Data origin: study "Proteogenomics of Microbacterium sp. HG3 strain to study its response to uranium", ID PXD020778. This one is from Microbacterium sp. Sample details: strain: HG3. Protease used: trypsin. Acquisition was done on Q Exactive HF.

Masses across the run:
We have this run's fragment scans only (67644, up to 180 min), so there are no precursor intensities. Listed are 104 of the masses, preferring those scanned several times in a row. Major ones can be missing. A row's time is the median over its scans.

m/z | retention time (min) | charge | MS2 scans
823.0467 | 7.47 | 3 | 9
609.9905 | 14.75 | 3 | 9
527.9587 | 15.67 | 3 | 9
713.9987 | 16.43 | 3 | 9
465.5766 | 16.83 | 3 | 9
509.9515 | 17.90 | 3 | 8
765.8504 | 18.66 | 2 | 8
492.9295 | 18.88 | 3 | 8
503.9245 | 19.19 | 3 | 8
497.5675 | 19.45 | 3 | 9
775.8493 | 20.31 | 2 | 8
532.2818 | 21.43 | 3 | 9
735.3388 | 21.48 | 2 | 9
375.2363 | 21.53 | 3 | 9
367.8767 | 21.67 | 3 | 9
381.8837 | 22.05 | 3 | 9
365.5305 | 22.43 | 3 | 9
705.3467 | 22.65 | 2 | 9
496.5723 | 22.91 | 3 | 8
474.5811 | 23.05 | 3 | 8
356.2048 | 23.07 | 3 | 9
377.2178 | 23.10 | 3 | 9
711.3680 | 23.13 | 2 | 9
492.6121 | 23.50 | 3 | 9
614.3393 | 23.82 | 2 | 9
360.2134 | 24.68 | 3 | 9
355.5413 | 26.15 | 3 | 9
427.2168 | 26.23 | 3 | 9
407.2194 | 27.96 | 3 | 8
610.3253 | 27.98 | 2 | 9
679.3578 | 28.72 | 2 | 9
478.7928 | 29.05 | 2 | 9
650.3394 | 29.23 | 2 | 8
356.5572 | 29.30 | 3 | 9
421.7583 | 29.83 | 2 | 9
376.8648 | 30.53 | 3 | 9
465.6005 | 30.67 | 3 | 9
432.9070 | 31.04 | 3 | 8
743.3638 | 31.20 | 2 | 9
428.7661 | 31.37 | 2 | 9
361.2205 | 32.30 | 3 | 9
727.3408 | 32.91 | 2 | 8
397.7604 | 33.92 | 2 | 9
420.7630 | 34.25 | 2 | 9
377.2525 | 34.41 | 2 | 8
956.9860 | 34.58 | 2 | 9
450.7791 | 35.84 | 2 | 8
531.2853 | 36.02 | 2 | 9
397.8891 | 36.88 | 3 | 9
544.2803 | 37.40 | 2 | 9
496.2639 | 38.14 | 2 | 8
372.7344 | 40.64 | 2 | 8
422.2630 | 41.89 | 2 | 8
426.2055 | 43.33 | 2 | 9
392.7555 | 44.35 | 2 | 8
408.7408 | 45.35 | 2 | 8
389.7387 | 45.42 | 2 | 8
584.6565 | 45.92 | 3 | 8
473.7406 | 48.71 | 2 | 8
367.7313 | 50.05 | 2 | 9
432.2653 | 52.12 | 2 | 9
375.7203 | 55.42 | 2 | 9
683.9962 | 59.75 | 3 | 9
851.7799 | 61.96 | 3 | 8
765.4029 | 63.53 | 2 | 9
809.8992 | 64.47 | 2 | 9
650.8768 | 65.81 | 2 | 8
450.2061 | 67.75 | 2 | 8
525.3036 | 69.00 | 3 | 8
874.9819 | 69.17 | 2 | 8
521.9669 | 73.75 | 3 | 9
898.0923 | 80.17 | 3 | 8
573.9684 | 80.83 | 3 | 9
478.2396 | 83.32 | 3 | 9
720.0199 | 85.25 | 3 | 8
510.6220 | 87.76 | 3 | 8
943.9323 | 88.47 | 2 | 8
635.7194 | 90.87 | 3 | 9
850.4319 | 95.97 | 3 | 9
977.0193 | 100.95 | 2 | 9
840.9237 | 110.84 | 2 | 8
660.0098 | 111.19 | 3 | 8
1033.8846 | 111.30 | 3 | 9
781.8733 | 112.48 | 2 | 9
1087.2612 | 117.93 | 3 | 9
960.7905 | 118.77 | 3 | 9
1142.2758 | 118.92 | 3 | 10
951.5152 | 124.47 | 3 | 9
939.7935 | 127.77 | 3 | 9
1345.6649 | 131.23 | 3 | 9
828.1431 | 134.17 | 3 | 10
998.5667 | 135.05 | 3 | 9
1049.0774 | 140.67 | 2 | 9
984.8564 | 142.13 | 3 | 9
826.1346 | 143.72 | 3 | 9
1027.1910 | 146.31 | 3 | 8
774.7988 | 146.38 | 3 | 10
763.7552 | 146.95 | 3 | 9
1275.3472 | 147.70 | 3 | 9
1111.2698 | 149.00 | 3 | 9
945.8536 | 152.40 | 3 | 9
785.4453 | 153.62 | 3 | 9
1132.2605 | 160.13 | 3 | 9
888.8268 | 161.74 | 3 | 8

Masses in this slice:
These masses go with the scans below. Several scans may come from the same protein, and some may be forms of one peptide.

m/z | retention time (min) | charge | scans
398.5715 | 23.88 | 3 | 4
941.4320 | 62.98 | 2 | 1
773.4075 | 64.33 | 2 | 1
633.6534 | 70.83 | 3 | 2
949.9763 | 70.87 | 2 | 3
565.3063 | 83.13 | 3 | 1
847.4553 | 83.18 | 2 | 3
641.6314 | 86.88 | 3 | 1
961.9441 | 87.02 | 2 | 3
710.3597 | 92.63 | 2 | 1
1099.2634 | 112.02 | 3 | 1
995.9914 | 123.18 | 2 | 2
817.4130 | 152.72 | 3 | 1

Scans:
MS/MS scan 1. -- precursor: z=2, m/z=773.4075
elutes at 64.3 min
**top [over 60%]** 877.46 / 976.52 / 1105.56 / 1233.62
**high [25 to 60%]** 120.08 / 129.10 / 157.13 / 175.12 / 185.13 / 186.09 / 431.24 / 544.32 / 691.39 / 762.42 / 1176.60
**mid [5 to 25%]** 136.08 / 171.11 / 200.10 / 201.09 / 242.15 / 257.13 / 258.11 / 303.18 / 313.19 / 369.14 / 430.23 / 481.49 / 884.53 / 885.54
Suggested sequence: IAQGAEVDAFIQGAR (very high, 99%)
Protein: Fused MFS/spermidine synthase (NMQ05_03875, A0ACD4B8E9, Microbacterium maritypicum)
Annotated peaks: 120.08 is imm(F) | 157.13 is a2+ | 175.12 is y1+ | 185.13 is b2+ | 186.09 is internal-QG | 200.10 is internal-AQ | 201.09 is internal-AE | 242.15 is internal-IQ | 257.13 is internal-AQG | 258.11 is internal-GAE | 303.18 is y3+ | 313.19 is b3+ | 431.24 is y4+ | 544.32 is y5+ | 691.39 is y6+ | 762.42 is y7+ | 877.46 is y8+ | 976.52 is y9+ | 1105.56 is y10+ | 1176.60 is y11+ | 1233.62 is y12+

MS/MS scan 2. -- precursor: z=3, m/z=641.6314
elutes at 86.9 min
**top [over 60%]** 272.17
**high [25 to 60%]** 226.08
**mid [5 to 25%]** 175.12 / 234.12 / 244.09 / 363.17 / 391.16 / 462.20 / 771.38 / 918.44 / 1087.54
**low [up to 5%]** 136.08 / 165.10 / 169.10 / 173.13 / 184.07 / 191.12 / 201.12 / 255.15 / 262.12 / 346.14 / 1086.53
Suggested sequence: [Acetyl]-SNFAFNNPAFQQQDPR (very high, 99%)
Protein: Bax inhibitor-1/YccA family protein (PWF71_04670, A0AAJ5VCX9, Microbacterium maritypicum)
Annotated peaks: 169.10 is internal-PA | 175.12 is y1+ | 226.08 is b2-H2O+ | 234.12 is internal-NF-CO | 244.09 is b2+ | 255.15 is y2-NH3+ | 262.12 is internal-NF | 272.17 is y2+ | 363.17 is a3+ | 391.16 is b3+ | 462.20 is b4+ | 771.38 is y6+ | 918.44 is y7+ | 1086.53 is y9+

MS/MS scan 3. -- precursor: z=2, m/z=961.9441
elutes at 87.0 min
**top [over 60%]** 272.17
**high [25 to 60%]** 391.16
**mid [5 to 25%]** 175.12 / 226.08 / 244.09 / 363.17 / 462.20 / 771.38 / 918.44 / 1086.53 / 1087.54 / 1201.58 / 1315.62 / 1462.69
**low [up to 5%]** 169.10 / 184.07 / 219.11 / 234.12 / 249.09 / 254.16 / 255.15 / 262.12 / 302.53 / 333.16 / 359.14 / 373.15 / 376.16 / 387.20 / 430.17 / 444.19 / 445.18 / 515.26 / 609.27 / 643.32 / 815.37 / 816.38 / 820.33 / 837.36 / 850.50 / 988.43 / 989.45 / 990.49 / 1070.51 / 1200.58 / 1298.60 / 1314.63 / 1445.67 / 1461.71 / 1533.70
Same neutral mass as scan 2, in a different charge state and at about the same time. Shared peaks include that scan's b2+, b3+, b4+, y1+, y2+, y6+, y7+ and y9+.
Suggested sequence: [Acetyl]-SNFAFNNPAFQQQDPR (very high, 99%)
Protein: Bax inhibitor-1/YccA family protein (PWF71_04670, A0AAJ5VCX9, Microbacterium maritypicum)
Annotated peaks: 169.10 is internal-PA | 175.12 is y1+ | 219.11 is internal-FA | 226.08 is b2-H2O+ | 234.12 is internal-NF-CO | 244.09 is b2+ | 254.16 is y2-H2O+ | 255.15 is y2-NH3+ | 262.12 is internal-NF | 272.17 is y2+ | 333.16 is internal-NFA | 363.17 is a3+ | 373.15 is b3-H2O+ | 376.16 is internal-FNN | 387.20 is y3+ | 391.16 is b3+ | 444.19 is b4-H2O+ | 445.18 is b4-NH3+ | 462.20 is b4+ | 515.26 is y4+ | 609.27 is b5+ | 643.32 is y5+ | 771.38 is y6+ | 820.33 is b7-NH3+ | 837.36 is b7+ | 918.44 is y7+ | 988.43 is b9-NH3+ | 1086.53 is y9+ | 1087.54 is y9+ 13C | 1200.58 is y10+ | 1201.58 is y10+ 13C | 1314.63 is y11+

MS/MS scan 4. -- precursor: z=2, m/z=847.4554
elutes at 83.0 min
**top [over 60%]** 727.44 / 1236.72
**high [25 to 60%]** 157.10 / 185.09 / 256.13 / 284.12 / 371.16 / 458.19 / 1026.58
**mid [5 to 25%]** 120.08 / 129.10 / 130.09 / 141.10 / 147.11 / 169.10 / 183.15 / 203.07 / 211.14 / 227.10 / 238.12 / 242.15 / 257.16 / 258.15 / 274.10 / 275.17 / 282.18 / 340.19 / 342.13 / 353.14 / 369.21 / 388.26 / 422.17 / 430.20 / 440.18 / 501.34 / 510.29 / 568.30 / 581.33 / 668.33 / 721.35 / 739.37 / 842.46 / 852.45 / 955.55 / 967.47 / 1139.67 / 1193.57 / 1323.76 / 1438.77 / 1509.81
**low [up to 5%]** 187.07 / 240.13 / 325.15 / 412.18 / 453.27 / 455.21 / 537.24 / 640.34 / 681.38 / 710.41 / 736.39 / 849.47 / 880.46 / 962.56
Suggested sequence: SPADSPLALDPELLQK (very high, 99%)
Annotated peaks: 129.10 is y1-H2O+ | 130.09 is y1-NH3+ | 141.10 is internal-PA-CO | 147.11 is y1+ | 157.10 is a2+ | 169.10 is internal-PA | 183.15 is internal-PL-CO | 185.09 is b2+ | 187.07 is internal-AD | 203.07 is internal-DS | 211.14 is internal-PL | 227.10 is internal-PE | 238.12 is b3-H2O+ | 242.15 is internal-LQ | 256.13 is b3+ | 257.16 is y2-H2O+ | 258.15 is y2-NH3+ | 274.10 is internal-ADS | 275.17 is y2+ | 282.18 is internal-PLA | 284.12 is internal-PAD | 340.19 is internal-PEL | 342.13 is internal-DPE | 353.14 is b4-H2O+ | 369.21 is internal-SPLA | 371.16 is b4+ | 388.26 is y3+ | 430.20 is a5+ | 440.18 is b5-H2O+ | 453.27 is internal-PELL | 455.21 is internal-LDPE | 458.19 is b5+ | 501.34 is y4+ | 510.29 is internal-PLALD | 537.24 is b6-H2O+ | 668.33 is b7+ | 710.41 is y6-NH3+ | 721.35 is b8-H2O+ | 727.44 is y6+ | 739.37 is b8+ | 842.46 is y7+ | 852.45 is b9+ | 955.55 is y8+ | 967.47 is b10+ | 1026.58 is y9+ | 1139.67 is y10+ | 1193.57 is b12+ | 1236.72 is y11+ | 1323.76 is y12+ | 1438.77 is y13+ | 1509.81 is y14+

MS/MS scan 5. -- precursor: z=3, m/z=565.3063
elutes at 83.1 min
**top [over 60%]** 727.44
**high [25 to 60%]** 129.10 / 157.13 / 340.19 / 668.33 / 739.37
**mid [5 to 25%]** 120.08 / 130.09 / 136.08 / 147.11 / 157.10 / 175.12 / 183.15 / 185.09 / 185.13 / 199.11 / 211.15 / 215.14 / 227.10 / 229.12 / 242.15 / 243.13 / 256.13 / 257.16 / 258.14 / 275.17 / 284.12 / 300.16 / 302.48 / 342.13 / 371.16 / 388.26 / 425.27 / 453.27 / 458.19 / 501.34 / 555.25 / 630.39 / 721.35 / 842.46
The same neutral mass as scan 4, in a different charge state and at about the same time. The peaks in common include scan 4's b7+, b8+, y1+, y2+, y3+, y4+, y6+ and y7+.
Suggested sequence: SPADSPLALDPELLQK (very high, 99%)
Annotated peaks: 129.10 is y1-H2O+ | 130.09 is y1-NH3+ | 147.11 is y1+ | 157.10 is a2+ | 157.13 is internal-LA-CO | 183.15 is internal-PL-CO | 185.09 is b2+ | 185.13 is internal-LA | 199.11 is internal-PE-CO | 211.15 is internal-PL | 215.14 is internal-EL-CO | 227.10 is internal-PE | 229.12 is internal-LD | 242.15 is internal-LQ | 243.13 is internal-EL | 256.13 is b3+ | 257.16 is y2-H2O+ | 258.14 is y2-NH3+ | 275.17 is y2+ | 284.12 is internal-PAD | 300.16 is internal-ALD | 340.19 is internal-PEL | 342.13 is internal-DPE | 371.16 is b4+ | 388.26 is y3+ | 453.27 is internal-PELL | 458.19 is b5+ | 501.34 is y4+ | 555.25 is b6+ | 630.39 is y5+ | 668.33 is b7+ | 721.35 is b8-H2O+ | 727.44 is y6+ | 739.37 is b8+ | 842.46 is y7+

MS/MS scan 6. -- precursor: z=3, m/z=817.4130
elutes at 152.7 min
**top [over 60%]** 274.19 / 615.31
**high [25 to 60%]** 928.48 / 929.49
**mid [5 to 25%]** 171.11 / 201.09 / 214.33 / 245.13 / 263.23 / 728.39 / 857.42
Suggested sequence: MLAEGAVFSAFLDAVAELPEDVR (high, 90%)
Annotated peaks: 171.11 is internal-AV | 201.09 is internal-AE | 245.13 is b2+ | 274.19 is y2+ | 615.31 is y5+ | 728.39 is y6+ | 857.42 is y7+ | 928.48 is y8+ | 929.49 is y8+ 13C

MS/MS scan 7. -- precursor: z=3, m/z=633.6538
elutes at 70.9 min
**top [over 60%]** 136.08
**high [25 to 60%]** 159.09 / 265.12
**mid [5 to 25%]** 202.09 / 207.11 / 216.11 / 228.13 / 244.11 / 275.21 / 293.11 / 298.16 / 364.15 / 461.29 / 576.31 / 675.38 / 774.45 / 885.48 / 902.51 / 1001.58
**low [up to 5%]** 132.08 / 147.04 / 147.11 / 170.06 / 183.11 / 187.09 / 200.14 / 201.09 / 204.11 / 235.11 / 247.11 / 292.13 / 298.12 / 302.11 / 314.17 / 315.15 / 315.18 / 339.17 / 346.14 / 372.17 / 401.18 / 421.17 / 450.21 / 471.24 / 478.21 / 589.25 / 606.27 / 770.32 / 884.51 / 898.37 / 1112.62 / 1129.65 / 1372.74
Suggested sequence: YEAYGWQVQVVDWKK (very high, 99%)
Annotated peaks: 136.08 is imm(Y) | 147.11 is y1+ | 159.09 is imm(W) | 200.14 is internal-QV-CO | 201.09 is internal-EA | 207.11 is internal-AY-CO | 216.11 is internal-GW-CO | 228.13 is internal-QV | 235.11 is internal-AY | 244.11 is internal-GW | 265.12 is a2+ | 275.21 is y2+ | 292.13 is internal-AYG | 293.11 is b2+ | 302.11 is internal-DW | 314.17 is internal-VVD | 315.15 is internal-WQ | 315.18 is internal-WK | 346.14 is b3-H2O+ | 364.15 is b3+ | 372.17 is internal-GWQ | 401.18 is internal-VDW | 421.17 is internal-EAYG | 461.29 is y3+ | 471.24 is internal-GWQV | 478.21 is internal-AYGW | 576.31 is y4+ | 675.38 is y5+ | 770.32 is b6+ | 774.45 is y6+ | 884.51 is y7-H2O+ | 885.48 is y7-NH3+ | 898.37 is b7+ | 902.51 is y7+ | 1001.58 is y8+ | 1112.62 is y9-NH3+ | 1129.65 is y9+ | 1372.74 is y11+

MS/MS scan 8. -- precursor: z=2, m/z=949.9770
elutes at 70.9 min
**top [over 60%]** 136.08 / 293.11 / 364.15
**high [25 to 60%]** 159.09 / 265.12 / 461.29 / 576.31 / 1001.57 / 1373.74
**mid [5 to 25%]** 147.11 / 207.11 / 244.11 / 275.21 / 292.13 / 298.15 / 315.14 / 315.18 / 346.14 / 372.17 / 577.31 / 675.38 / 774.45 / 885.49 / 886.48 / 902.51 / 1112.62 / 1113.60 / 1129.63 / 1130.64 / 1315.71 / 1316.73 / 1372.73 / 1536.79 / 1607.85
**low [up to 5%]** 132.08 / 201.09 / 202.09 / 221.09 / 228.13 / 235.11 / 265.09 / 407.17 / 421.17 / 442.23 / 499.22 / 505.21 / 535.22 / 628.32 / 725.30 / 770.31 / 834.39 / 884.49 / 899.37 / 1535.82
Same neutral mass as scan 7, in a different charge state and at about the same time. Shared peaks include scan 7's y3+, y4+, y5+, y6+, y7+, y8+, y9+ and y11+.
Suggested sequence: YEAYGWQVQVVDWKK (very high, 99%)
Annotated peaks: 136.08 is imm(Y) | 147.11 is y1+ | 159.09 is imm(W) | 201.09 is internal-EA | 207.11 is internal-AY-CO | 221.09 is internal-YG | 228.13 is internal-QV | 235.11 is internal-AY | 244.11 is internal-GW | 265.12 is a2+ | 275.21 is y2+ | 292.13 is internal-AYG | 293.11 is b2+ | 315.14 is internal-WQ | 315.18 is internal-WK | 346.14 is b3-H2O+ | 364.15 is b3+ | 372.17 is internal-GWQ | 407.17 is internal-YGW | 421.17 is internal-EAYG | 442.23 is internal-QVVD | 461.29 is y3+ | 535.22 is internal-YGWQ | 576.31 is y4+ | 675.38 is y5+ | 770.31 is b6+ | 774.45 is y6+ | 884.49 is y7-H2O+ | 885.49 is y7-NH3+ | 902.51 is y7+ | 1001.57 is y8+ | 1112.62 is y9-NH3+ | 1129.63 is y9+ | 1130.64 is y9+ 13C | 1315.71 is y10+ | 1372.73 is y11+

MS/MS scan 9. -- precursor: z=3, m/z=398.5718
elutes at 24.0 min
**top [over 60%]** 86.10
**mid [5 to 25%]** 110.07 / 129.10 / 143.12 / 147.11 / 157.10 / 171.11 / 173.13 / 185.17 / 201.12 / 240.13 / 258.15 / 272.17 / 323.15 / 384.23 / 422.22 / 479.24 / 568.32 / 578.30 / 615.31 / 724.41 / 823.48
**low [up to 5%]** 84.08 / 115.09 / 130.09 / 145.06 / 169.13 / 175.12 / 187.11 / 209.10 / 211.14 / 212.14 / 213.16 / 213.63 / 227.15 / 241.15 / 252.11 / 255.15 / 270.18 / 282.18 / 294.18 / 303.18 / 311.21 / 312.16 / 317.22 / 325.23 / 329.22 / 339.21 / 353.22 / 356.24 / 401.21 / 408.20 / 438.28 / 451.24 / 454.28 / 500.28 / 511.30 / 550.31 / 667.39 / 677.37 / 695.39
Suggested sequence: LGSLVGVGGHAVK (very high, 99%)
Annotated peaks: 84.08 is imm(K-NH3) | 86.10 is imm(L/I) | 110.07 is imm(H) | 129.10 is y1-H2O+ | 130.09 is y1-NH3+ | 143.12 is a2+ | 145.06 is internal-GS | 147.11 is y1+ | 157.10 is internal-VG | 171.11 is b2+ | 173.13 is internal-SL-CO | 185.17 is internal-LV-CO | 201.12 is internal-SL | 209.10 is internal-HA | 213.16 is internal-LV | 240.13 is b3-H2O+ | 252.11 is internal-GGH | 258.15 is b3+ | 270.18 is internal-LVG | 317.22 is y3+ | 323.15 is internal-GGHA | 353.22 is b4-H2O+ | 454.28 is y4+ | 511.30 is y5+ | 568.32 is y6+ | 667.39 is y7+ | 724.41 is y8+ | 823.48 is y9+

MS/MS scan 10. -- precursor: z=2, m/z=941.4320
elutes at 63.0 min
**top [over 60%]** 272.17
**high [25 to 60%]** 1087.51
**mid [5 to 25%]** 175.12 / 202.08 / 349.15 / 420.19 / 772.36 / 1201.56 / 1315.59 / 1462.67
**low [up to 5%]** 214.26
Suggested sequence: SNFAFNNPAFQ[Deamidated]QQDPR (very low, 35%); SNFAFNNPAFQQQ[Deamidated]DPR (very low, 30%); SNFAFNNPAFQQ[Deamidated]QDPR (very low, 30%)
Protein: Bax inhibitor-1/YccA family protein (PWF71_04670, A0AAJ5VCX9, Microbacterium maritypicum)
Annotated peaks under the best match: 175.12 is y1+ | 202.08 is b2+ | 272.17 is y2+ | 349.15 is b3+ | 420.19 is b4+ | 772.36 is y6+ | 1087.51 is y9+ | 1201.56 is y10+ | 1315.59 is y11+ | 1462.67 is y12+

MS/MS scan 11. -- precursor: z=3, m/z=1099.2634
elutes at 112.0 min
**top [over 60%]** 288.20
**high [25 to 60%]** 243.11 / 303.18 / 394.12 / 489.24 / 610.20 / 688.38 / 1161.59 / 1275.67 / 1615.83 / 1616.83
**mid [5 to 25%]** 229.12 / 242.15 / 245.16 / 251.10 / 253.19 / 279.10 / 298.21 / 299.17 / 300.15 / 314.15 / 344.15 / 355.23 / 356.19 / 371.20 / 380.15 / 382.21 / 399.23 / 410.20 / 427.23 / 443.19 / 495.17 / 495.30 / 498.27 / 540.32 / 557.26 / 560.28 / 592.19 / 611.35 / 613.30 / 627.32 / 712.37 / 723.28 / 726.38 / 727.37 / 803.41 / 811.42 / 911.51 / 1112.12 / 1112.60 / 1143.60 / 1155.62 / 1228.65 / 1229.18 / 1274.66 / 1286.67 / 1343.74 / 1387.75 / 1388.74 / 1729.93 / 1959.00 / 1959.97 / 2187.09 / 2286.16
Suggested sequence: unassigned

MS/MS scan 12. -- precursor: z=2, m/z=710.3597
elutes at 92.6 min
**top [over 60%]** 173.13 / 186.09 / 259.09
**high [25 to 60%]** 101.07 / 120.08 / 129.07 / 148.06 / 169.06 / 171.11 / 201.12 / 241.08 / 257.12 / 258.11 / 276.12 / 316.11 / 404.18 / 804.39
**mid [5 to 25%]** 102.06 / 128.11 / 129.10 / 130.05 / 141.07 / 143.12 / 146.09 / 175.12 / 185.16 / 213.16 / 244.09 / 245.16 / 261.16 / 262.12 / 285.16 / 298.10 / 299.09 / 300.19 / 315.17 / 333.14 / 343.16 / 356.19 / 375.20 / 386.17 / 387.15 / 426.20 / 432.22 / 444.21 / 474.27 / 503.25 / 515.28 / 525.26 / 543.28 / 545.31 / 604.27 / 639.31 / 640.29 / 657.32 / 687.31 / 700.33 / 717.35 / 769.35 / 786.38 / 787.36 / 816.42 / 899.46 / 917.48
Suggested sequence: TVGDAVNFIVAGQE (very high, 99%)
Annotated peaks: 101.07 is imm(Q) | 102.06 is imm(E) | 120.08 is imm(F) | 129.07 is internal-AG | 130.05 is y1-H2O+ | 143.12 is internal-AV-CO | 148.06 is y1+ | 171.11 is internal-AV | 173.13 is a2+ | 185.16 is internal-IV-CO | 186.09 is internal-GQ | 201.12 is b2+ | 213.16 is internal-IV | 244.09 is internal-GDA | 257.12 is internal-AGQ | 258.11 is y2-H2O+ | 259.09 is y2-NH3+ | 261.16 is internal-FI | 262.12 is internal-NF | 276.12 is y2+ | 285.16 is internal-AVN | 316.11 is y3-NH3+ | 333.14 is y3+ | 343.16 is internal-VGDA | 356.19 is internal-VAGQ | 375.20 is internal-NFI | 386.17 is y4-H2O+ | 387.15 is y4-NH3+ | 404.18 is y4+ | 426.20 is b5-H2O+ | 432.22 is internal-AVNF | 444.21 is b5+ | 474.27 is internal-VNFI | 503.25 is y5+ | 515.28 is a6+ | 525.26 is b6-H2O+ | 543.28 is b6+ | 639.31 is b7-H2O+ | 640.29 is b7-NH3+ | 657.32 is b7+ | 786.38 is b8-H2O+ | 787.36 is b8-NH3+ | 804.39 is b8+ | 899.46 is b9-H2O+ | 917.48 is b9+

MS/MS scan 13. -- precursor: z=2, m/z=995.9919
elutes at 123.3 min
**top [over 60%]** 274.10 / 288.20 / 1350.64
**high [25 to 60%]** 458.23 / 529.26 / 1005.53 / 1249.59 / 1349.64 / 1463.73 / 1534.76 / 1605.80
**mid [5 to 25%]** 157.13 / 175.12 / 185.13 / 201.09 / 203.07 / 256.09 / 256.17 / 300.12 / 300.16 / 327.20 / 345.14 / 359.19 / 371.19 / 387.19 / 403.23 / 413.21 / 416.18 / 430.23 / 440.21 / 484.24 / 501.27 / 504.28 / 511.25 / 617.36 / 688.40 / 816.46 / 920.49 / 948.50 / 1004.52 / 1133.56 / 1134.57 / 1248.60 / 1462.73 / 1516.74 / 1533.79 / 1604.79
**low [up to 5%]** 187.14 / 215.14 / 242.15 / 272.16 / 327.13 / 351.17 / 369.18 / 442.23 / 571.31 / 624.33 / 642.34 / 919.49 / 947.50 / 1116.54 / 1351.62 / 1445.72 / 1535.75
Suggested sequence: SDALAALTDEGMQALTDLR (very high, 99%)
Annotated peaks: 157.13 is internal-AL-CO | 175.12 is y1+ | 185.13 is internal-AL | 187.14 is internal-LT-CO | 203.07 is b2+ | 215.14 is internal-LT | 256.09 is b3-H2O+ | 256.17 is internal-ALA | 274.10 is b3+ | 288.20 is y2+ | 300.16 is internal-DAL | 327.20 is internal-ALAA | 359.19 is a4+ | 369.18 is b4-H2O+ | 371.19 is internal-DALA | 387.19 is b4+ | 403.23 is y3+ | 430.23 is a5+ | 440.21 is b5-H2O+ | 458.23 is b5+ | 501.27 is a6+ | 504.28 is y4+ | 511.25 is b6-H2O+ | 529.26 is b6+ | 617.36 is y5+ | 624.33 is b7-H2O+ | 642.34 is b7+ | 688.40 is y6+ | 816.46 is y7+ | 947.50 is y8+ | 1004.52 is y9+ | 1005.53 is y9+ 13C | 1116.54 is y10-NH3+ | 1133.56 is y10+ | 1134.57 is y10+ 13C | 1248.60 is y11+ | 1349.64 is y12+ | 1445.72 is y13-NH3+ | 1462.73 is y13+ | 1516.74 is y14-NH3+ | 1533.79 is y14+ | 1604.79 is y15+

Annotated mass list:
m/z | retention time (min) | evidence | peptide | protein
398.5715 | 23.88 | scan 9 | LGSLVGVGGHAVK | -
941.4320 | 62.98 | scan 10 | SNFAFNNPAFQ[Deamidated]QQDPR (site uncertain) | Bax inhibitor-1/YccA family protein (A0AAJ5VCX9)
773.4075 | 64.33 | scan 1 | IAQGAEVDAFIQGAR | Fused MFS/spermidine synthase (A0ACD4B8E9)
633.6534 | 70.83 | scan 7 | YEAYGWQVQVVDWKK | -
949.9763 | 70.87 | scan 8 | YEAYGWQVQVVDWKK | -
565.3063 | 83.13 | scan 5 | SPADSPLALDPELLQK | -
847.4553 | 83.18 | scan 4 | SPADSPLALDPELLQK | -
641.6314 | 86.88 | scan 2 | [Acetyl]-SNFAFNNPAFQQQDPR | Bax inhibitor-1/YccA family protein (A0AAJ5VCX9)
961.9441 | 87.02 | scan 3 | [Acetyl]-SNFAFNNPAFQQQDPR | Bax inhibitor-1/YccA family protein (A0AAJ5VCX9)
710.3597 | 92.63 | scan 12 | TVGDAVNFIVAGQE | -
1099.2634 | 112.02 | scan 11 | unknown | -
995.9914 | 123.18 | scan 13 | SDALAALTDEGMQALTDLR | -
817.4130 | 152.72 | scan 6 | MLAEGAVFSAFLDAVAELPEDVR | -